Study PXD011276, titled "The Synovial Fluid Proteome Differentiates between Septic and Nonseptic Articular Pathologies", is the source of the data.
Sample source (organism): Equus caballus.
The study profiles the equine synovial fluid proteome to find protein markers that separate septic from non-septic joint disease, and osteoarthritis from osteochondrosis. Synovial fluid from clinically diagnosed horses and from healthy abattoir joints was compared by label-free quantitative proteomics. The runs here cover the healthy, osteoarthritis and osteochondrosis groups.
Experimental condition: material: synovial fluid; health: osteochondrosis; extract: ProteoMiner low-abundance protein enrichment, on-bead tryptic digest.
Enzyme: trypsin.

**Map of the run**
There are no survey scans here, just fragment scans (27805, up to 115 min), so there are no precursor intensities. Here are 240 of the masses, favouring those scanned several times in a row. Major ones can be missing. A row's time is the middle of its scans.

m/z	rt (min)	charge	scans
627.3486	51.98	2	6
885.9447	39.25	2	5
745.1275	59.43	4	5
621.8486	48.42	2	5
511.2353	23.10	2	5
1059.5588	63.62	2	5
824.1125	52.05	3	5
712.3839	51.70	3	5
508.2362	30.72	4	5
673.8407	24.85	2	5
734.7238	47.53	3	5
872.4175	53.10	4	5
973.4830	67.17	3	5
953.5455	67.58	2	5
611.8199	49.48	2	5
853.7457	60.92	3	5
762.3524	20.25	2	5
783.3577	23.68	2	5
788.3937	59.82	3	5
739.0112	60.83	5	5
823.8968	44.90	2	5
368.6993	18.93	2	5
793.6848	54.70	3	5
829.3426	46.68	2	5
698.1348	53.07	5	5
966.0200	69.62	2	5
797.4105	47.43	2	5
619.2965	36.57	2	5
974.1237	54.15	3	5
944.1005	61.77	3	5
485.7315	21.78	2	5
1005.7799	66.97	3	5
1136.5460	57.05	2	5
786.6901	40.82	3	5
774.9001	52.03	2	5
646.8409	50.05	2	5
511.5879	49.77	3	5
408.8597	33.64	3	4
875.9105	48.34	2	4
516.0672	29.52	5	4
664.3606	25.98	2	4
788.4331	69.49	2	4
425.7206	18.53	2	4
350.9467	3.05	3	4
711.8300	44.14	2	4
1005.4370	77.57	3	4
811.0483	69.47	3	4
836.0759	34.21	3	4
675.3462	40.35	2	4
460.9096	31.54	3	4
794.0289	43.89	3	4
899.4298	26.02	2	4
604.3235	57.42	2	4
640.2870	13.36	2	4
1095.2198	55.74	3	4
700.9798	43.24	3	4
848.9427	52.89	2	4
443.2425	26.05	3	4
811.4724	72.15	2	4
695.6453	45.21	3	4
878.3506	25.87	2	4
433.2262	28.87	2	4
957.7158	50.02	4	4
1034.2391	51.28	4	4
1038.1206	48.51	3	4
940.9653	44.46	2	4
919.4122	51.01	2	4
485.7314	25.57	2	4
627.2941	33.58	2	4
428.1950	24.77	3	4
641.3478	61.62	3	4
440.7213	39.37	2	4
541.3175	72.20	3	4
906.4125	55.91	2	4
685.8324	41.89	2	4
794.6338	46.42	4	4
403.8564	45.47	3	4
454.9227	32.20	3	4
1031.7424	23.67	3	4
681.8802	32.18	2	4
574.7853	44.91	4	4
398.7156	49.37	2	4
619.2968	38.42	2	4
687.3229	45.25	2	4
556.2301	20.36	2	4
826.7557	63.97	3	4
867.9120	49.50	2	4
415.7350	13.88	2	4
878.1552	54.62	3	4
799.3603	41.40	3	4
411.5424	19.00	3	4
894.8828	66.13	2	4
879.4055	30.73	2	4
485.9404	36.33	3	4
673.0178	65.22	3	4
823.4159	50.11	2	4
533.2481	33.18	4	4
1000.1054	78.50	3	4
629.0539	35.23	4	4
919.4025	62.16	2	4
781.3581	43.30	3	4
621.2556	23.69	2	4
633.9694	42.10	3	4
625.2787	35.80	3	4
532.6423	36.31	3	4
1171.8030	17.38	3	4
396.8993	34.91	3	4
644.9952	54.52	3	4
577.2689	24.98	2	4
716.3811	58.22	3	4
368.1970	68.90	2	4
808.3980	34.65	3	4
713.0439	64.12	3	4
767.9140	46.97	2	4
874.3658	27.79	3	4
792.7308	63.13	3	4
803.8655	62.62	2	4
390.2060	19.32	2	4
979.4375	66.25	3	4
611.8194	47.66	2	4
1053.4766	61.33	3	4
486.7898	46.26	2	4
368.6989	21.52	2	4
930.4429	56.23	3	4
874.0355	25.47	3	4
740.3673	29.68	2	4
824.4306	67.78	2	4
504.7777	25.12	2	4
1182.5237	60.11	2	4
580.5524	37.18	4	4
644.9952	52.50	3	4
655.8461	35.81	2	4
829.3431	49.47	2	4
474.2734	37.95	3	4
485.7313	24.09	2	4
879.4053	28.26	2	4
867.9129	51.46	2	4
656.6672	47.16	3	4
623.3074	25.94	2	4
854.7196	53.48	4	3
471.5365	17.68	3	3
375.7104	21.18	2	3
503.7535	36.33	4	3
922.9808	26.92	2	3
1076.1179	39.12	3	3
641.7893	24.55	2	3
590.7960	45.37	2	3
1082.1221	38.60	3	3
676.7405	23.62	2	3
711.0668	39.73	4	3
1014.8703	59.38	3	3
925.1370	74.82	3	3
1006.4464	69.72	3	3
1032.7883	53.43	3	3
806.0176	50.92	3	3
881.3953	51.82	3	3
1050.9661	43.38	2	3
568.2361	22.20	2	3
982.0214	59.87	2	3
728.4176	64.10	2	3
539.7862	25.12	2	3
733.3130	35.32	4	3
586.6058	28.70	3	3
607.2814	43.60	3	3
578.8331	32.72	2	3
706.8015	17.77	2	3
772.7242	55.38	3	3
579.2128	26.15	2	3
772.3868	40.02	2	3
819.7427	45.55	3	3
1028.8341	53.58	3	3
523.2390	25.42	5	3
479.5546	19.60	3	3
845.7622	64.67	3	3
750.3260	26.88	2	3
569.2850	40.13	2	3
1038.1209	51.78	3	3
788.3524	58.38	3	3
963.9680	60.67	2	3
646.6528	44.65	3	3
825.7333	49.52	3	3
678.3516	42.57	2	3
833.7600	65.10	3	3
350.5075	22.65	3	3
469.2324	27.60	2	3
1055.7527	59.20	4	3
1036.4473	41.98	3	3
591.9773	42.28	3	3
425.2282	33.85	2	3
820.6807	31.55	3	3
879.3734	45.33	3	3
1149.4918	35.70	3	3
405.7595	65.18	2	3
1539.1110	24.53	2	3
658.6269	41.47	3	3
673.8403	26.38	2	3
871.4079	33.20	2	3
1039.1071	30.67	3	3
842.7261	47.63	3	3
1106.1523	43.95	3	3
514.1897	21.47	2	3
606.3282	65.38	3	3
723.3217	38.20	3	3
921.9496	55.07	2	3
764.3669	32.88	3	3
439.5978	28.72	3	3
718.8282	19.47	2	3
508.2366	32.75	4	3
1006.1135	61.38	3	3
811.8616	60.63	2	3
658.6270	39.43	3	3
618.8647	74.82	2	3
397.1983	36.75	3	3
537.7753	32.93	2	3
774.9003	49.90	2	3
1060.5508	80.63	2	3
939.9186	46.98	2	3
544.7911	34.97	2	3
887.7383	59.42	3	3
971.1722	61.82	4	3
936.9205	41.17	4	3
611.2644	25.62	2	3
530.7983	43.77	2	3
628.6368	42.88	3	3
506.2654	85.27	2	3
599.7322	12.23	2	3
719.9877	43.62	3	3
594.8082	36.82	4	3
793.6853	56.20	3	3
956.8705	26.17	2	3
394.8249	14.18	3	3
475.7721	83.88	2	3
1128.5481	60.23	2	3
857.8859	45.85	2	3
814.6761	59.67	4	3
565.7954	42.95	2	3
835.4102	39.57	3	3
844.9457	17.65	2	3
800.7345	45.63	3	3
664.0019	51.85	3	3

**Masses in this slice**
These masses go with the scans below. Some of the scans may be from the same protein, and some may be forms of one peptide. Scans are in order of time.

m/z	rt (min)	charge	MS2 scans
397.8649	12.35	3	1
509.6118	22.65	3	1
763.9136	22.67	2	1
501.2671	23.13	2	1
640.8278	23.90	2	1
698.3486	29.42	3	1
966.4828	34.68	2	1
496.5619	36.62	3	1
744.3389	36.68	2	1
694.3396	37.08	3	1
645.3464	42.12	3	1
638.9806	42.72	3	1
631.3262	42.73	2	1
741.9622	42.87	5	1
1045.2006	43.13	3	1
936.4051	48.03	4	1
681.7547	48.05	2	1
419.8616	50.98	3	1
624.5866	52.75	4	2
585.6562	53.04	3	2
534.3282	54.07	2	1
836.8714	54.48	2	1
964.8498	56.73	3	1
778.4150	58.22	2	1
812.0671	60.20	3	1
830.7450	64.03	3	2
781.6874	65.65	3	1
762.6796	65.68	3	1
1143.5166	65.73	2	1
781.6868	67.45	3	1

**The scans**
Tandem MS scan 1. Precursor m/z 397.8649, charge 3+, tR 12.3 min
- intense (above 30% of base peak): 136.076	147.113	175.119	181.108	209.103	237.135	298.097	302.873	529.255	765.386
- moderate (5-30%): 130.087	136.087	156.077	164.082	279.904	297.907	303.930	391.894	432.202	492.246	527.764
Candidate peptides:
1) HAGGSPRPPC(+57.02)R (high)
Source protein: Angiogenin (ANG, Q5VI84)
Assigned peaks: [(529.255, "y4"), (209.103, "b2"), (181.108, "a2"), (175.119, "y1"), (765.386, "y6-NH3"), (432.202, "y3"), (492.246, "y9++"), (527.764, "y10++")]

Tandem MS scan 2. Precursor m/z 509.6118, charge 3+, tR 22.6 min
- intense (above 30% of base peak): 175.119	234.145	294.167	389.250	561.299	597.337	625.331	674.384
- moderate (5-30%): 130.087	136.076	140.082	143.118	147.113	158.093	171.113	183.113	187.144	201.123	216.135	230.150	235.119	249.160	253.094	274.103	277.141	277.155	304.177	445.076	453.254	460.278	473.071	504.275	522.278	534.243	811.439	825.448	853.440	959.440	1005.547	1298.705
Candidate peptides:
1) LDHRPPHIGDTLR (high)
Source protein: C4a anaphylatoxin (LOC100059239, A0A9L0R7H5)
Assigned peaks: [(561.299, "y5"), (389.250, "y3"), (175.119, "y1"), (674.384, "y6"), (294.167, "HR internal"), (1005.547, "y9"), (158.093, "y1-NH3"), (201.123, "a2"), (1298.705, "y11"), (504.275, "y4"), (811.439, "y7"), (235.119, "PH internal"), (522.278, "b4"), (143.118, "IG-CO internal"), (825.448, "a7"), (253.094, "DH internal"), (853.440, "b7"), (274.103, "GDT internal"), (171.113, "IG internal")]

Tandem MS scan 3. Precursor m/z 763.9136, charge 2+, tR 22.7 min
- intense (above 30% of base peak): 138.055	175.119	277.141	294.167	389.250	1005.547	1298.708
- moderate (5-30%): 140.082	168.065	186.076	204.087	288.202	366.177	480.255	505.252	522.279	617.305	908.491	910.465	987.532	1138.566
The same neutral mass as scan 2, at another charge and at about the same time. The peaks in common include that scan's b4, y1, y3, y9 and y11.
Candidate peptides:
1) LDHRPPHIGDTLR (high)
Source protein: C4a anaphylatoxin (LOC100059239, A0A9L0R7H5)
Assigned peaks: [(1005.547, "y9"), (389.250, "y3"), (175.119, "y1"), (294.167, "HR internal"), (1298.708, "y11"), (522.279, "b4"), (1138.566, "b10"), (505.252, "b4-NH3"), (366.177, "b3"), (987.532, "y9-H2O"), (617.305, "PPHIGD internal"), (908.491, "y8"), (288.202, "y2")]

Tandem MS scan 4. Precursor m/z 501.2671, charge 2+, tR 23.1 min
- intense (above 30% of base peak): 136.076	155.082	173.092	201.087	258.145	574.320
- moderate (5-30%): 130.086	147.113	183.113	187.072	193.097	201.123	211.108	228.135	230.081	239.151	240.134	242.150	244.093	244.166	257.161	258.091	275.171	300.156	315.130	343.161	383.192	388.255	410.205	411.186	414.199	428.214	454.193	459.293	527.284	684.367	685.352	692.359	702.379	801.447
Candidate peptides:
1) AEVQDALQK (high)
Source protein: C4a anaphylatoxin (LOC100059239, A0A9L0R7H5)
Assigned peaks: [(173.092, "a2"), (201.087, "b2"), (258.145, "y2-NH3"), (574.320, "y5"), (685.352, "y6-NH3"), (275.171, "y2"), (702.379, "y6"), (147.113, "y1"), (459.293, "y4"), (801.447, "y7"), (315.130, "QDA internal"), (130.086, "y1-NH3"), (300.156, "b3"), (257.161, "y2-H2O"), (388.255, "y3"), (228.135, "VQ internal"), (428.214, "b4"), (244.093, "QD internal"), (242.150, "LQ internal"), (343.161, "VQD internal"), (411.186, "b4-NH3"), (684.367, "y6-H2O"), (414.199, "VQDA internal"), (187.072, "DA internal"), (410.205, "b4-H2O")]

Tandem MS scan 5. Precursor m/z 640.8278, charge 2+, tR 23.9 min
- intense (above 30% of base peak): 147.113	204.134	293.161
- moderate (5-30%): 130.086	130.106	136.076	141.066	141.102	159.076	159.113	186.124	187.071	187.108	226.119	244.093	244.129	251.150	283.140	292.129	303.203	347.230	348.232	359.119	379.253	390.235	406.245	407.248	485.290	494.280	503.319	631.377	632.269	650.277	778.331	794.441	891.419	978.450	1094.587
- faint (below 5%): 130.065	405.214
Candidate peptides:
1) GEGDKYQLSVGK (high)
Source protein: Fibrinogen beta chain (FGB, F6PH38)
Assigned peaks: [(204.134, "y2"), (147.113, "y1"), (187.071, "b2"), (159.076, "a2"), (130.086, "y1-NH3"), (390.235, "y4"), (186.124, "y2-H2O"), (303.203, "y3"), (794.441, "y7"), (292.129, "YQ internal"), (503.319, "y5"), (187.108, "y2-NH3"), (632.269, "b6-H2O"), (136.076, "Y immonium"), (650.277, "b6"), (778.331, "b7"), (631.377, "y6"), (891.419, "b8"), (978.450, "b9"), (244.129, "DK internal"), (359.119, "b4"), (1094.587, "y10"), (244.093, "b3"), (405.214, "YQL internal")]

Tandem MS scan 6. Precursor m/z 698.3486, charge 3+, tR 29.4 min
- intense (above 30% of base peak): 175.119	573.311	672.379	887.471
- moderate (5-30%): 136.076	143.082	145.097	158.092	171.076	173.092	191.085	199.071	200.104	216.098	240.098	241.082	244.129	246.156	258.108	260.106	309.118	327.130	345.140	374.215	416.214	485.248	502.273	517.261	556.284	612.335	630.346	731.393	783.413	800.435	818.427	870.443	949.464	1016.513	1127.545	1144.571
Candidate peptides:
1) TAKDTLTSMQESQVAQQAR (high)
Source protein: Apolipoprotein C-III (APOC3, P0DN28)
Assigned peaks: [(573.311, "y5"), (672.379, "y6"), (887.471, "y8"), (175.119, "y1"), (800.435, "y7"), (1016.513, "y9"), (502.273, "y4"), (374.215, "y3"), (216.098, "SQ internal"), (818.427, "b8"), (246.156, "y2"), (258.108, "QE internal"), (630.346, "b6"), (260.106, "MQ internal"), (327.130, "QES-H2O internal"), (145.097, "a2"), (783.413, "y7-NH3"), (416.214, "b4"), (1144.571, "y10"), (240.098, "QE-H2O internal"), (517.261, "b5"), (731.393, "b7"), (173.092, "b2"), (200.104, "AQ internal"), (949.464, "b9"), (158.092, "y1-NH3"), (870.443, "y8-NH3"), (556.284, "y5-NH3"), (244.129, "KD internal"), (612.335, "b6-H2O"), (1127.545, "y10-NH3"), (345.140, "QES internal"), (485.248, "y4-NH3")]

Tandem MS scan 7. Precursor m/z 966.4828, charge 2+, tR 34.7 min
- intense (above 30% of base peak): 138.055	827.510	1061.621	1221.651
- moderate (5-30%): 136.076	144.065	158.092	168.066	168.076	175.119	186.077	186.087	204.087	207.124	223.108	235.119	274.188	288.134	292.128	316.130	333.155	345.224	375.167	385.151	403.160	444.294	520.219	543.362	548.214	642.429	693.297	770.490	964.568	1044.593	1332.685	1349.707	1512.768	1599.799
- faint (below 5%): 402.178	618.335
Candidate peptides:
1) QGFSYQC(+57.02)PHGQVVVAVR (high)
Source protein: Dermatopontin (DPT, A0A9L0S8Y9)
Assigned peaks: [(1061.621, "y10"), (827.510, "y8"), (1221.651, "y11"), (175.119, "y1"), (345.224, "y3"), (136.076, "Y immonium"), (964.568, "y9"), (403.160, "b4-NH3"), (444.294, "y4"), (333.155, "b3"), (770.490, "y7"), (543.362, "y5"), (1349.707, "y12"), (316.130, "b3-NH3"), (642.429, "y6"), (168.076, "b2-H2O"), (292.128, "YQ internal"), (274.188, "y2"), (235.119, "PH internal"), (186.087, "b2"), (158.092, "a2"), (1512.768, "y13"), (1599.799, "y14"), (1044.593, "y10-NH3"), (693.297, "b6-H2O"), (1332.685, "y12-NH3"), (207.124, "PH-CO internal"), (402.178, "b4-H2O"), (618.335, "PHGQVV internal")]

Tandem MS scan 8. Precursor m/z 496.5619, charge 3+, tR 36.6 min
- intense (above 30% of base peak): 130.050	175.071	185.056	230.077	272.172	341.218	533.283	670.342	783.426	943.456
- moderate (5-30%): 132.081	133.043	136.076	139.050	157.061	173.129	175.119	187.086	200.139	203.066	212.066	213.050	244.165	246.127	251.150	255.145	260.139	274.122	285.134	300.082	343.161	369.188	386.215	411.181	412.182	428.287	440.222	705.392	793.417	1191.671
Candidate peptides:
1) DSDNLC(+57.02)LHFNPR (high)
Source protein: Galectin (A0A9L0RP68)
Assigned peaks: [(670.342, "y5"), (533.283, "y4"), (175.071, "a2"), (783.426, "y6"), (185.056, "b2-H2O"), (272.172, "y2"), (230.077, "DN internal"), (943.456, "y7"), (203.066, "b2"), (175.119, "y1"), (386.215, "y3"), (255.145, "y2-NH3"), (246.127, "LC(+57.02)-CO internal"), (133.043, "C(cam) immonium"), (300.082, "b3-H2O"), (274.122, "LC(+57.02) internal"), (343.161, "DNL internal"), (251.150, "LH internal"), (369.188, "y3-NH3"), (411.181, "C(+57.02)LH internal"), (285.134, "HF internal")]

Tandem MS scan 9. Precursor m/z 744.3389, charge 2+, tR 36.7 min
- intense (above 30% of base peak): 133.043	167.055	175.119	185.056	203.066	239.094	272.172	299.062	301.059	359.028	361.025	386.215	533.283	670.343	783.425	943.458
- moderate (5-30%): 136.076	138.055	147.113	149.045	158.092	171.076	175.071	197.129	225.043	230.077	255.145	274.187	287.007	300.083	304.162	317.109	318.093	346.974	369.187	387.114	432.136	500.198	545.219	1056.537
Same neutral mass as scan 8, at another charge and at about the same time. Recurring here: that scan's b2, y1, y2, y3, y4, y5, y6 and y7.
Candidate peptides:
1) DSDNLC(+57.02)LHFNPR (high)
Source protein: Galectin (A0A9L0RP68)
Assigned peaks: [(670.343, "y5"), (175.119, "y1"), (943.458, "y7"), (533.283, "y4"), (272.172, "y2"), (783.425, "y6"), (386.215, "y3"), (185.056, "b2-H2O"), (203.066, "b2"), (133.043, "C(cam) immonium"), (432.136, "b4"), (300.083, "b3-H2O"), (1056.537, "y8"), (255.145, "y2-NH3"), (545.219, "b5"), (318.093, "b3"), (175.071, "a2"), (369.187, "y3-NH3"), (230.077, "DN internal"), (158.092, "y1-NH3"), (317.109, "SDN internal")]

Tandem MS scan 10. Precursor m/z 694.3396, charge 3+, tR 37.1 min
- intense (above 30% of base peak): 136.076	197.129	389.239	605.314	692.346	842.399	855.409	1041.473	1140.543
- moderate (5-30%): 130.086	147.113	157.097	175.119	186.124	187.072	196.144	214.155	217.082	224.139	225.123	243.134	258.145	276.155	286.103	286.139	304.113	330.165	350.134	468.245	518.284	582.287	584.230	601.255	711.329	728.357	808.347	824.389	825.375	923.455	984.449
Candidate peptides:
1) QLKDNENVVGEYSSELEK (high)
Source protein: Fibrinogen beta chain (FGB, F6PH38)
Assigned peaks: [(1041.473, "y9"), (136.076, "Y immonium"), (692.346, "y6"), (389.239, "y3"), (855.409, "y7"), (1140.543, "y10"), (605.314, "y5"), (842.399, "b7"), (147.113, "y1"), (258.145, "y2-H2O"), (824.389, "b7-H2O"), (187.072, "GE internal"), (214.155, "a2"), (286.103, "SSE-H2O internal"), (518.284, "y4"), (276.155, "y2"), (728.357, "b6"), (243.134, "EL internal"), (923.455, "b8-H2O"), (225.123, "b2-NH3"), (582.287, "b5-NH3"), (286.139, "VGE internal"), (304.113, "SSE internal"), (350.134, "GEY internal"), (130.086, "y1-NH3"), (157.097, "VG internal"), (825.375, "b7-NH3"), (711.329, "b6-NH3"), (984.449, "y8"), (468.245, "b4-NH3"), (217.082, "SE internal"), (330.165, "SEL internal"), (224.139, "b2-H2O")]

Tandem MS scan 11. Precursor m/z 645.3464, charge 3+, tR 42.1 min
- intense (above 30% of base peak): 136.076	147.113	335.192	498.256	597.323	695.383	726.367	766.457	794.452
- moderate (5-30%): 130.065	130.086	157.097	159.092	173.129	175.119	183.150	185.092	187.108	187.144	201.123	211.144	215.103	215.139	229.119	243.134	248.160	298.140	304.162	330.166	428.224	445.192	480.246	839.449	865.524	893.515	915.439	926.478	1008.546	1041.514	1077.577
Candidate peptides:
1) SPSRPLGVVDSIEVYSTK (high)
Source protein: Inter-alpha-trypsin inhibitor heavy chain H3 (ITIH3, F7AE68)
Assigned peaks: [(794.452, "b8"), (695.383, "b7"), (766.457, "a8"), (498.256, "y4"), (726.367, "y6"), (335.192, "y3"), (147.113, "y1"), (136.076, "Y immonium"), (597.323, "y5"), (130.086, "y1-NH3"), (173.129, "SI-CO internal"), (1041.514, "y9"), (428.224, "b4"), (201.123, "SI internal"), (248.160, "y2"), (157.097, "a2"), (1008.546, "b10"), (1077.577, "b11-H2O"), (926.478, "y8"), (215.103, "VD internal"), (243.134, "IE internal"), (330.166, "SIE internal"), (183.150, "PL-CO internal"), (839.449, "y7"), (445.192, "DSIE internal"), (215.139, "IE-CO internal"), (211.144, "PL internal"), (480.246, "y4-H2O"), (893.515, "b9"), (187.108, "VD-CO internal"), (865.524, "a9"), (159.092, "y3-H2O++"), (185.092, "b2"), (229.119, "EV internal")]

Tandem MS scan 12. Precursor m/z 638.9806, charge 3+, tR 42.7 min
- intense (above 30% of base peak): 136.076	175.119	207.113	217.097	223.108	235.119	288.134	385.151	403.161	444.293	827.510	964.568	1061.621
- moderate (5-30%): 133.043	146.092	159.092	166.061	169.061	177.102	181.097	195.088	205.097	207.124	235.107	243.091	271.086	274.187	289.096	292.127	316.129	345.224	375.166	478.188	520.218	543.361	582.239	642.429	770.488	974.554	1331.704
Compared with scan 7, this peptide measures about 17.03 Da lighter. Recurring here: scan 7's y3, y4, y5, y6, y7, y8, y9 and y10. Moved by the same mass: scan 7's b2 to 169.061, b3 to 316.129.
Candidate peptides:
1) (-17.03)-QGFSYQC(+57.02)PHGQVVVAVR (high)
Source protein: Dermatopontin (DPT, A0A9L0S8Y9)
Assigned peaks: [(827.510, "y8"), (136.076, "Y immonium"), (1061.621, "y10"), (964.568, "y9"), (217.097, "FS-H2O internal"), (385.151, "b4-H2O"), (175.119, "y1"), (207.113, "FS-CO internal"), (288.134, "a3"), (403.161, "b4"), (235.119, "PH internal"), (444.293, "y4"), (770.488, "y7"), (543.361, "y5"), (316.129, "b3"), (177.102, "GF-CO internal"), (642.429, "y6"), (207.124, "PH-CO internal"), (205.097, "GF internal"), (375.166, "a4"), (345.224, "y3"), (292.127, "YQ internal"), (274.187, "y2"), (169.061, "b2"), (289.096, "QC(+57.02) internal"), (195.088, "HG internal"), (235.107, "FS internal"), (133.043, "C(cam) immonium")]

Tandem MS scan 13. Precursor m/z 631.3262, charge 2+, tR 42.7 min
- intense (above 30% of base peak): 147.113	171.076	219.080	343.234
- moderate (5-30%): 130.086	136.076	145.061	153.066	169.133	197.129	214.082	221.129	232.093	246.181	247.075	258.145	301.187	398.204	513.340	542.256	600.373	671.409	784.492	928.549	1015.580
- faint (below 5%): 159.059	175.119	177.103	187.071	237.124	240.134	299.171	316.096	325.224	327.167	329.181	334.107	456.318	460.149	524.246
Candidate peptides:
1) DMSGSLASGIPVK (high)
Source protein: C4a anaphylatoxin (LOC100059239, A0A9L0R7H5)
Assigned peaks: [(343.234, "y3"), (219.080, "a2"), (147.113, "y1"), (169.133, "PV-CO internal"), (197.129, "PV internal"), (247.075, "b2"), (671.409, "y7"), (130.086, "y1-NH3"), (600.373, "y6"), (1015.580, "y11"), (246.181, "y2"), (232.093, "SGS internal"), (258.145, "GSL internal"), (145.061, "SG internal"), (784.492, "y8"), (928.549, "y10"), (513.340, "y5"), (214.082, "SGS-H2O internal"), (329.181, "GSLA internal"), (325.224, "y3-H2O"), (456.318, "y4"), (240.134, "GSL-H2O internal"), (334.107, "b3"), (316.096, "b3-H2O"), (460.149, "b5-H2O")]

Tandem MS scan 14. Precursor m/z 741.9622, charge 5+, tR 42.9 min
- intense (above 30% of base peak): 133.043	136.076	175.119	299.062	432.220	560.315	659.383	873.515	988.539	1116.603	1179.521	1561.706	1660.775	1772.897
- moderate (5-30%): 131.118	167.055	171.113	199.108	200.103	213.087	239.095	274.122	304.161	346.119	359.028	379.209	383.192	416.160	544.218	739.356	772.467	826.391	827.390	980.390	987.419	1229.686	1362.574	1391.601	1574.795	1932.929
Candidate peptides:
1) KAPDAGGC(+57.02)VHADPDLGVLC(+57.02)PTGC(+57.02)QLQDTLVKQER (high)
Source protein: Fibrinogen beta chain (FGB, F6PH38)
Assigned peaks: [(1772.897, "y15"), (1561.706, "b16"), (133.043, "C(cam) immonium"), (560.315, "y4"), (1660.775, "b17"), (1179.521, "b12"), (1116.603, "y9"), (175.119, "y1"), (432.220, "y3"), (873.515, "y7"), (988.539, "y8"), (659.383, "y5"), (1229.686, "y10"), (213.087, "PD internal"), (1391.601, "b14"), (383.192, "PDLG internal"), (1574.795, "y13"), (171.113, "LG internal"), (199.108, "PT internal"), (772.467, "y6"), (1932.929, "y16"), (544.218, "PTGC(+57.02)Q internal"), (416.160, "C(+57.02)PTG internal"), (304.161, "y2"), (346.119, "GC(+57.02)Q internal"), (274.122, "LC(+57.02) internal")]

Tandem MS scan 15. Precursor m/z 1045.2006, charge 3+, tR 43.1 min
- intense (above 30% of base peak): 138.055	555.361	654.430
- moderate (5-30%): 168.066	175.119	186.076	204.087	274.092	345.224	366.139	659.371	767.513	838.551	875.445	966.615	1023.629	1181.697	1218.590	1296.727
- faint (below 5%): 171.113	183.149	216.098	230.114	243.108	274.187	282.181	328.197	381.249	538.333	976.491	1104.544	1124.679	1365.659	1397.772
Candidate peptides:
1) KLSSGSVSETQNFEQNTDGTGQAIVPIAVR (high)
Source protein: C4a anaphylatoxin (LOC100059239, A0A9L0R7H5)
Assigned peaks: [(555.361, "y5"), (654.430, "y6"), (838.551, "y8"), (1023.629, "y10"), (767.513, "y7"), (175.119, "y1"), (345.224, "y3"), (1181.697, "y12"), (659.371, "b7"), (1296.727, "y13"), (966.615, "y9"), (875.445, "b9"), (1218.590, "b12"), (1365.659, "b13"), (1104.544, "b11"), (538.333, "y5-NH3"), (216.098, "NT internal"), (976.491, "b10"), (1397.772, "y14"), (282.181, "PIA internal"), (381.249, "AIVP internal"), (1124.679, "y11"), (243.108, "QN internal"), (328.197, "y3-NH3"), (274.187, "y2"), (171.113, "AV internal"), (230.114, "TQ internal")]

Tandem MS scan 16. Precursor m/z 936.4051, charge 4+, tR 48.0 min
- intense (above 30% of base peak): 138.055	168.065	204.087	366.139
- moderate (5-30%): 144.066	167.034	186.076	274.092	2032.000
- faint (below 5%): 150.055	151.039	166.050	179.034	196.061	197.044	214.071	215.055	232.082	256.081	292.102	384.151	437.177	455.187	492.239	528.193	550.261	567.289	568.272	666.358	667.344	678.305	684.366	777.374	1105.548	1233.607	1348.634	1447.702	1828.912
Candidate peptides: not identified

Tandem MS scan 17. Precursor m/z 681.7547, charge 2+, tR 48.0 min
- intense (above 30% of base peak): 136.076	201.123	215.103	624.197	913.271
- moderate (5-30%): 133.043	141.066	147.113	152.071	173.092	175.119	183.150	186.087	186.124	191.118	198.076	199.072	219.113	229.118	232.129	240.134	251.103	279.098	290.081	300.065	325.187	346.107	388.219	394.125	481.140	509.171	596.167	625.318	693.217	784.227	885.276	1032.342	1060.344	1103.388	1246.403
Candidate peptides:
1) M(+15.99)TD(-18.01)YDC(+57.02)EFANV (low)
2) M(+15.99)T(-18.01)DYDC(+57.02)EFANV (very low)
3) M(+15.99)TDYD(-18.01)C(+57.02)EFANV (very low)
Source protein: Dermatopontin (DPT, A0A9L0S8Y9)
Assigned peaks under the best match: [(913.271, "b7"), (624.197, "b5"), (136.076, "Y immonium"), (215.103, "y2-NH3"), (232.129, "y2"), (784.227, "b6"), (885.276, "a7"), (186.087, "AN internal"), (199.072, "TD(-18.01) internal"), (1060.344, "b8"), (290.081, "C(+57.02)E internal"), (133.043, "C(cam) immonium"), (509.171, "b4"), (219.113, "FA internal"), (346.107, "b3"), (1032.342, "a8"), (191.118, "FA-CO internal"), (279.098, "YD internal"), (251.103, "YD-CO internal")]

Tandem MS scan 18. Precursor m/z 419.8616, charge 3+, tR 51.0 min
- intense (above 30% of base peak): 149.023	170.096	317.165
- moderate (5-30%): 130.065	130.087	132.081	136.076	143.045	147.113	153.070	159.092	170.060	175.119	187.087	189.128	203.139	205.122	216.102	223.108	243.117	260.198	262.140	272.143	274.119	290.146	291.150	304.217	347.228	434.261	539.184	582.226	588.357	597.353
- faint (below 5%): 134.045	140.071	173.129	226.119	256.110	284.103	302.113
Candidate peptides:
1) DWVNDGLSSLK plus an aluminium ion in place of three protons (+23.958 Da), site not determined (low)
Source protein: Apolipoprotein C-III (APOC3, P0DN28), if the peptide is right
Assigned peaks: [(147.113, "y1"), (130.087, "y1-NH3"), (434.261, "y4"), (260.198, "y2"), (347.228, "y3"), (539.184, "b4"), (159.092, "W immonium")]

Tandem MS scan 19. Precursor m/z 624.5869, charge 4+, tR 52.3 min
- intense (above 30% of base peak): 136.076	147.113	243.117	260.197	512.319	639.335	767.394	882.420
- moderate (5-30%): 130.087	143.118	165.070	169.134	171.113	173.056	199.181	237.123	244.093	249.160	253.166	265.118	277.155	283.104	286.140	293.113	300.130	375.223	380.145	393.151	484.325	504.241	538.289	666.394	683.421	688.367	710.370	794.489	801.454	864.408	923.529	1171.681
Candidate peptides:
1) LRLEPGKEYLIMGLDGATYDLK (high)
Source protein: C4a anaphylatoxin (LOC100059239, A0A9L0R7H5)
Assigned peaks: [(512.319, "b4"), (147.113, "y1"), (260.197, "y2"), (136.076, "Y immonium"), (882.420, "y8"), (767.394, "y7"), (639.335, "y5"), (130.087, "y1-NH3"), (380.145, "TYD internal"), (143.118, "GL-CO internal"), (375.223, "y3"), (688.367, "PGKEYL internal"), (538.289, "y4"), (249.160, "YL-CO internal"), (265.118, "TY internal"), (253.166, "b2-NH3"), (237.123, "TY-CO internal"), (173.056, "DG internal"), (794.489, "b7"), (666.394, "b6"), (171.113, "GL internal"), (244.093, "DGA internal"), (484.325, "a4"), (710.370, "y6"), (864.408, "y8-H2O"), (923.529, "b8"), (293.113, "EY internal"), (286.140, "GLD internal"), (277.155, "YL internal")]

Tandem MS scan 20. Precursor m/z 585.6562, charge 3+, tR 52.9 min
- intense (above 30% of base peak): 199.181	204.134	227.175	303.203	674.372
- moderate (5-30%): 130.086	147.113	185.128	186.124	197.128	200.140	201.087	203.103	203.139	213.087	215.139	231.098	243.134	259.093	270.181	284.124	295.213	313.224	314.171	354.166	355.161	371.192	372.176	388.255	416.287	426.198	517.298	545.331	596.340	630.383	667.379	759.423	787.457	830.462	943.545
Candidate peptides:
1) AKLPDAAATELEELVGK (high)
Source protein: Vitamin D-binding protein (GC, F6T0P6)
Assigned peaks: [(204.134, "y2"), (303.203, "y3"), (674.372, "y6"), (284.124, "PDA internal"), (372.176, "ELE internal"), (200.140, "b2"), (787.457, "y7"), (355.161, "PDAA internal"), (545.331, "y5"), (667.379, "b7"), (147.113, "y1"), (313.224, "b3"), (416.287, "y4"), (596.340, "b6"), (354.166, "ELE-H2O internal"), (426.198, "PDAAA internal"), (186.124, "y2-H2O"), (270.181, "LVG internal"), (130.086, "y1-NH3"), (295.213, "b3-H2O"), (197.128, "b4-NH3++")]

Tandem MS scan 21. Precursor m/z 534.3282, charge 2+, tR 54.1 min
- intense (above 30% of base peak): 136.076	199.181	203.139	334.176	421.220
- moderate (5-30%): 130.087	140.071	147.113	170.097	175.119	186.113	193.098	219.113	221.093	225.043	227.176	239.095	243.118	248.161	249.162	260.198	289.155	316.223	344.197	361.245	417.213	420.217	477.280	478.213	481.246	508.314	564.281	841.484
Candidate peptides:
1) IIGYIFTLK (high)
Source protein: 1-alkyl-2-acetylglycerophosphocholine esterase (PLA2G7, A0A9L0S6X4)
Assigned peaks: [(199.181, "a2"), (136.076, "Y immonium"), (334.176, "IGY internal"), (147.113, "y1"), (841.484, "y7"), (361.245, "y3"), (508.314, "y4"), (221.093, "GY internal"), (130.087, "y1-NH3"), (227.176, "b2"), (260.198, "y2"), (481.246, "GYIF internal"), (193.098, "GY-CO internal")]

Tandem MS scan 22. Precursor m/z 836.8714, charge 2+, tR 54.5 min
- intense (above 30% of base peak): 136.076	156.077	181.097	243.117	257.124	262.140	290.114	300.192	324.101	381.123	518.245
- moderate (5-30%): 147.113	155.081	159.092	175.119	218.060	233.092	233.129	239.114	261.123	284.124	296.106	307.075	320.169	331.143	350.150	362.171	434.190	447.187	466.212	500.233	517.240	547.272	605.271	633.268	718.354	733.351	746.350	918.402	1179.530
Candidate peptides:
1) YC(+57.02)GLPGEYWLGN(+0.98)DK (high)
Source protein: Fibrinogen beta chain (FGB, F6PH38)
Assigned peaks: [(136.076, "Y immonium"), (381.123, "b3"), (324.101, "b2"), (262.140, "y2"), (284.124, "PGE internal"), (1179.530, "y10"), (447.187, "PGEY internal"), (434.190, "y4"), (547.272, "y5"), (746.350, "PGEYWL internal"), (331.143, "C(+57.02)GL internal"), (633.268, "PGEYW internal"), (147.113, "y1"), (733.351, "y6"), (296.106, "a2"), (159.092, "W immonium")]

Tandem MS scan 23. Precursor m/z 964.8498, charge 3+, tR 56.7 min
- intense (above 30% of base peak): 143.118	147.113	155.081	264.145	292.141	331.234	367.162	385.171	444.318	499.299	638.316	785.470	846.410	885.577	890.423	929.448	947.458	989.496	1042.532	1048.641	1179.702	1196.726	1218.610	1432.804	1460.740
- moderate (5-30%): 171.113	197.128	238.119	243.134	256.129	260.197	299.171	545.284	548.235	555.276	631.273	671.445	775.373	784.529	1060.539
Candidate peptides:
1) AVLRNQEVALSGPELPGTVESVEE(+57.02)ALK (very low)
2) AVLRNQEVALSGPELPGTVESVE(+57.02)EALK (very low)
3) AVLRNQEVALSGPELPGTVE(+57.02)SVEEALK (very low)
Source protein: Spectrin beta chain (SPTBN4, F7BRF5), if the peptide is right
Assigned peaks under the best match: [(331.234, "y3"), (147.113, "y1"), (1218.610, "y11"), (143.118, "a2"), (1042.532, "y9-H2O"), (260.197, "y2"), (171.113, "b2"), (1060.539, "y9")]

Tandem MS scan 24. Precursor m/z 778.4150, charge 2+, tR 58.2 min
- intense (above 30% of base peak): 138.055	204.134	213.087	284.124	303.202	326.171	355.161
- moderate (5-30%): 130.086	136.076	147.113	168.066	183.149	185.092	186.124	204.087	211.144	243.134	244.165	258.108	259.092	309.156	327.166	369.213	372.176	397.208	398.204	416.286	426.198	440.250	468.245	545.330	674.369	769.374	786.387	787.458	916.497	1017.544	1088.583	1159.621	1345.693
Relative to scan 20, the neutral mass is about 199.13 Da lighter. Shared peaks include that scan's y1, y2, y3, y4, y5, y6 and y7. Shifted by that mass: scan 20's b6 to 397.208 (b4 here), b7 to 468.245 (b5 here).
Candidate peptides:
1) LPDAAATELEELVGK (high)
Source protein: Vitamin D-binding protein (GC, F6T0P6)
Assigned peaks: [(284.124, "PDA internal"), (213.087, "PD internal"), (204.134, "y2"), (355.161, "PDAA internal"), (326.171, "b3"), (303.202, "y3"), (1017.544, "y9"), (183.149, "a2"), (397.208, "b4"), (440.250, "a5"), (185.092, "PD-CO internal"), (426.198, "PDAAA internal"), (1088.583, "y10"), (243.134, "EL internal"), (416.286, "y4"), (147.113, "y1"), (372.176, "ELE internal"), (545.330, "y5"), (259.092, "EE internal"), (186.124, "y2-H2O"), (1345.693, "y13"), (1159.621, "y11"), (769.374, "b8"), (674.369, "y6"), (468.245, "b5"), (258.108, "DAA internal"), (211.144, "b2"), (369.213, "a4"), (787.458, "y7"), (130.086, "y1-NH3"), (916.497, "y8")]

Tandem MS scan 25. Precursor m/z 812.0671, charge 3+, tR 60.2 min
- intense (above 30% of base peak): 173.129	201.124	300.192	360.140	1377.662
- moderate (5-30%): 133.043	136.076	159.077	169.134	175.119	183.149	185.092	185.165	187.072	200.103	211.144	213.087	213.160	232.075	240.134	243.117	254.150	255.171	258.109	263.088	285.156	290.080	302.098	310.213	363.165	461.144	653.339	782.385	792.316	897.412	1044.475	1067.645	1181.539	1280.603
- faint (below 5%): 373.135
Candidate peptides:
1) SIVIAC(+57.02)ENGLPVHFDESFFRP (fairly high)
Source protein: Angiogenin (ANG, Q5VI84)
Assigned peaks: [(173.129, "a2"), (201.124, "b2"), (1377.662, "y11"), (300.192, "b3"), (185.165, "IV-CO internal"), (1181.539, "y9"), (1044.475, "y8"), (782.385, "y6"), (183.149, "LP-CO internal"), (213.160, "IV internal"), (211.144, "LP internal"), (897.412, "y7"), (290.080, "C(+57.02)E internal"), (232.075, "AC(+57.02) internal"), (461.144, "C(+57.02)ENG internal"), (653.339, "y5"), (1280.603, "y10"), (133.043, "C(cam) immonium"), (310.213, "LPV internal"), (285.156, "NGL internal")]

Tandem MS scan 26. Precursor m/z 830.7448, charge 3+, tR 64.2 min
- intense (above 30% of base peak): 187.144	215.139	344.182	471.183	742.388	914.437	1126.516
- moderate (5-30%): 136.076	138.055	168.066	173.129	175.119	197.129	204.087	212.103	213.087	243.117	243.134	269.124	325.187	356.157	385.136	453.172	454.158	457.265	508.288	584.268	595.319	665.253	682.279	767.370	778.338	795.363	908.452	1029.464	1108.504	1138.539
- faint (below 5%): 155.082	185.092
Candidate peptides:
1) TLEIPGNSDPNIIPDGDFSSFVR (high)
Source protein: C4a anaphylatoxin (LOC100059239, A0A9L0R7H5)
Assigned peaks: [(1126.516, "y10"), (471.183, "PGNSD internal"), (344.182, "b3"), (215.139, "b2"), (187.144, "a2"), (742.388, "y6"), (914.437, "y8"), (1029.464, "y9"), (212.103, "PN internal"), (175.119, "y1"), (325.187, "PNI internal"), (385.136, "PDGD internal"), (1108.504, "y10-H2O"), (213.087, "DP internal"), (197.129, "b2-H2O"), (1138.539, "b11"), (457.265, "b4"), (269.124, "PGN internal"), (595.319, "y5"), (356.157, "PGNS internal"), (243.134, "LE internal"), (508.288, "y4"), (185.092, "DP-CO internal"), (155.082, "PG internal")]

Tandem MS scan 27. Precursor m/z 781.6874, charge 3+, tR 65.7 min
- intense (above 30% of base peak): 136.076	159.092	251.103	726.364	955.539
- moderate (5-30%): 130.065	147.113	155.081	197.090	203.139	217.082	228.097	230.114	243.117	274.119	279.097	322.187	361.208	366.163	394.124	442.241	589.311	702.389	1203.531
Candidate peptides:
1) DYDWTSELC(+57.02)SMPGVIFH(+57.02)TK (low)
Source protein: C-C motif chemokine (F6RLX6), if the peptide is right
Assigned peaks: [(251.103, "a2"), (159.092, "W immonium"), (136.076, "Y immonium"), (955.539, "y8"), (279.097, "b2"), (442.241, "y3"), (155.081, "PG internal"), (702.389, "y5"), (147.113, "y1"), (217.082, "SE internal"), (394.124, "b3"), (589.311, "y4")]

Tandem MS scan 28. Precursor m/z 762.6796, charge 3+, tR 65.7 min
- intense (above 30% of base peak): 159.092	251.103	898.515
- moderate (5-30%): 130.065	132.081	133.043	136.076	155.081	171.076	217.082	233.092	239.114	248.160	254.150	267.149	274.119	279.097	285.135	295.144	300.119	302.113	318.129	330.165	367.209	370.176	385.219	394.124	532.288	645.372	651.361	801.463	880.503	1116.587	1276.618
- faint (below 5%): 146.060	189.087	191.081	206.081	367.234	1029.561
Candidate peptides:
1) DYDWTSELC(+57.02)SMPGVIFHTK (high)
Source protein: C-C motif chemokine (F6RLX6)
Assigned peaks: [(251.103, "a2"), (898.515, "y8"), (159.092, "W immonium"), (279.097, "b2"), (136.076, "Y immonium"), (385.219, "y3"), (394.124, "b3"), (532.288, "y4"), (274.119, "DW-CO internal"), (645.372, "y5"), (651.361, "PGVIFH internal"), (302.113, "DW internal"), (217.082, "SE internal"), (285.135, "FH internal"), (254.150, "PGV internal"), (367.209, "y3-H2O"), (880.503, "y8-H2O"), (248.160, "y2"), (300.119, "TSE-H2O internal"), (155.081, "PG internal"), (239.114, "HT internal"), (1116.587, "y10"), (801.463, "y7"), (318.129, "TSE internal"), (1276.618, "y11"), (171.076, "TS-H2O internal"), (133.043, "C(cam) immonium"), (330.165, "SEL internal"), (189.087, "TS internal"), (367.234, "PGVI internal"), (1029.561, "y9")]

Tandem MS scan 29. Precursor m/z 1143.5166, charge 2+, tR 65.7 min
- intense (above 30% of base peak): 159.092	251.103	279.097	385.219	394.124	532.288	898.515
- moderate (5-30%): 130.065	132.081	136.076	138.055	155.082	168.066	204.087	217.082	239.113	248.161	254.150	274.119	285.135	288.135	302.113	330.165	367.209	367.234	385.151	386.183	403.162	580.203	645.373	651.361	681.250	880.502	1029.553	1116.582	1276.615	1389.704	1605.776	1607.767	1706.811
The same neutral mass as scan 28, in a different charge state and at about the same time. Recurring here: that scan's y2, y3, y4, y5, y8, y9, y10 and y11.
Candidate peptides:
1) DYDWTSELC(+57.02)SMPGVIFHTK (high)
Source protein: C-C motif chemokine (F6RLX6)
Assigned peaks: [(159.092, "W immonium"), (898.515, "y8"), (251.103, "a2"), (394.124, "b3"), (532.288, "y4"), (279.097, "b2"), (385.219, "y3"), (285.135, "FH internal"), (1276.615, "y11"), (645.373, "y5"), (651.361, "PGVIFH internal"), (136.076, "Y immonium"), (367.209, "y3-H2O"), (274.119, "DW-CO internal"), (248.161, "y2"), (302.113, "DW internal"), (239.113, "HT internal"), (1389.704, "y12"), (880.502, "y8-H2O"), (367.234, "PGVI internal"), (1605.776, "y14"), (1116.582, "y10"), (1029.553, "y9"), (386.183, "FHT internal"), (681.250, "b5"), (254.150, "PGV internal"), (580.203, "b4"), (385.151, "DWT-H2O internal"), (217.082, "SE internal"), (288.135, "WT internal"), (403.162, "DWT internal"), (1706.811, "y15"), (155.082, "PG internal"), (330.165, "SEL internal")]

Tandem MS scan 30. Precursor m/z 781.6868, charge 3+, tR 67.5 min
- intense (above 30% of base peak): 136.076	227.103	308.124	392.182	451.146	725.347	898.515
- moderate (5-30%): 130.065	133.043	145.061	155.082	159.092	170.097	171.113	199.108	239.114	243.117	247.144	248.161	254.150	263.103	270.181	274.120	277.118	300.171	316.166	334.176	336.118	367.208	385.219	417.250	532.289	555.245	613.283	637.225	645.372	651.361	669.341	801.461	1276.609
Relative to scan 29, the neutral mass is about 57.02 Da heavier. Recurring here: that scan's y2, y3, y4, y5, y8 and y11. Moved by the same mass: scan 29's b2 to 336.118, b3 to 451.146, b4 to 637.225.
Candidate peptides:
1) (+57.02)-DYDWTSELC(+57.02)SMPGVIFHTK (medium)
Source protein: C-C motif chemokine (F6RLX6), if the peptide is right
Assigned peaks: [(308.124, "a2"), (136.076, "Y immonium"), (898.515, "y8"), (451.146, "b3"), (385.219, "y3"), (159.092, "W immonium"), (532.289, "y4"), (417.250, "GVIF internal"), (336.118, "b2"), (270.181, "GVI internal"), (254.150, "PGV internal"), (133.043, "C(cam) immonium"), (645.372, "y5"), (651.361, "PGVIFH internal"), (637.225, "b4"), (248.161, "y2"), (155.082, "PG internal"), (239.114, "HT internal"), (145.061, "a1"), (367.208, "y3-H2O"), (801.461, "y7"), (1276.609, "y11"), (274.120, "LC(+57.02) internal")]

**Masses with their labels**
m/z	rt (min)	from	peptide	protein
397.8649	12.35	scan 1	HAGGSPRPPC(+57.02)R	ANG
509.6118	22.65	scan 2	LDHRPPHIGDTLR	C4a anaphylatoxin (A0A9L0R7H5)
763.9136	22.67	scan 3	LDHRPPHIGDTLR	C4a anaphylatoxin (A0A9L0R7H5)
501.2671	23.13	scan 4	AEVQDALQK	C4a anaphylatoxin (A0A9L0R7H5)
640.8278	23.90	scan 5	GEGDKYQLSVGK	FGB
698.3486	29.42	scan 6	TAKDTLTSMQESQVAQQAR	APOC3
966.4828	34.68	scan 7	QGFSYQC(+57.02)PHGQVVVAVR	DPT
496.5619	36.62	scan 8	DSDNLC(+57.02)LHFNPR	Galectin (A0A9L0RP68)
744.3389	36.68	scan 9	DSDNLC(+57.02)LHFNPR	Galectin (A0A9L0RP68)
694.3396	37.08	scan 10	QLKDNENVVGEYSSELEK	FGB
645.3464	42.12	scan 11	SPSRPLGVVDSIEVYSTK	ITIH3
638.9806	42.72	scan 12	(-17.03)-QGFSYQC(+57.02)PHGQVVVAVR	DPT
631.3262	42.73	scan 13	DMSGSLASGIPVK	C4a anaphylatoxin (A0A9L0R7H5)
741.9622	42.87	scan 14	KAPDAGGC(+57.02)VHADPDLGVLC(+57.02)PTGC(+57.02)QLQDTLVKQER	FGB
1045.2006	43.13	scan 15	KLSSGSVSETQNFEQNTDGTGQAIVPIAVR	C4a anaphylatoxin (A0A9L0R7H5)
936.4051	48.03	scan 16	unlabelled	-
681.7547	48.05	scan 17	M(+15.99)TD(-18.01)YDC(+57.02)EFANV (site uncertain)	DPT
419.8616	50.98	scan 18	DWVNDGLSSLK plus an aluminium ion in place of three protons (+23.958 Da), site not determined (only a guess)	APOC3, if the peptide is right
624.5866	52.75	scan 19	LRLEPGKEYLIMGLDGATYDLK	C4a anaphylatoxin (A0A9L0R7H5)
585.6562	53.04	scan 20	AKLPDAAATELEELVGK	Vitamin D-binding protein (F6T0P6)
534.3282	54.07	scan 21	IIGYIFTLK	PLA2G7
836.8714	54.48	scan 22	YC(+57.02)GLPGEYWLGN(+0.98)DK	FGB
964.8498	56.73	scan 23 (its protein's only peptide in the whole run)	AVLRNQEVALSGPELPGTVESVEE(+57.02)ALK (only a guess)	SPTBN4, if the peptide is right (rests on one peptide)
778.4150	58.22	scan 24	LPDAAATELEELVGK	Vitamin D-binding protein (F6T0P6)
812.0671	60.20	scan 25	SIVIAC(+57.02)ENGLPVHFDESFFRP	ANG
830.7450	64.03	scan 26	TLEIPGNSDPNIIPDGDFSSFVR	C4a anaphylatoxin (A0A9L0R7H5)
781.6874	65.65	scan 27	DYDWTSELC(+57.02)SMPGVIFH(+57.02)TK (only a guess)	C-C motif chemokine (F6RLX6), if the peptide is right
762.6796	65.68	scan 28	DYDWTSELC(+57.02)SMPGVIFHTK	C-C motif chemokine (F6RLX6)
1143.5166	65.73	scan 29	DYDWTSELC(+57.02)SMPGVIFHTK	C-C motif chemokine (F6RLX6)
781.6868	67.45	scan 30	(+57.02)-DYDWTSELC(+57.02)SMPGVIFHTK (uncertain)	C-C motif chemokine (F6RLX6), if the peptide is right

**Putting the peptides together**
- Scans 1 and 25: 2 peptides of Angiogenin (ANG, Q5VI84). These scans cover residues 107-117 and 126-146 of its 146 residues.
- Scans 2, 3, 4, 13, 15, 19 and 26: 6 peptides of C4a anaphylatoxin (LOC100059239, A0A9L0R7H5). These scans cover residues 317-325, 392-404, 408-437, 477-489, 957-979 and 1675-1696 of its 1744 residues.
- Scans 5, 10, 14 and 22: 4 peptides of Fibrinogen beta chain (FGB, F6PH38). These scans cover residues 92-125, 165-182, 319-332 and 367-378 of its 495 residues.
- Scans 7, 12 and 17: 2 peptides of Dermatopontin (DPT, A0A9L0S8Y9). These scans cover residues 53-69 and 200-210 of its 210 residues.
- Scans 20 and 24: 2 peptides of Vitamin D-binding protein (GC, F6T0P6). These scans cover residues 442-458 of its 488 residues.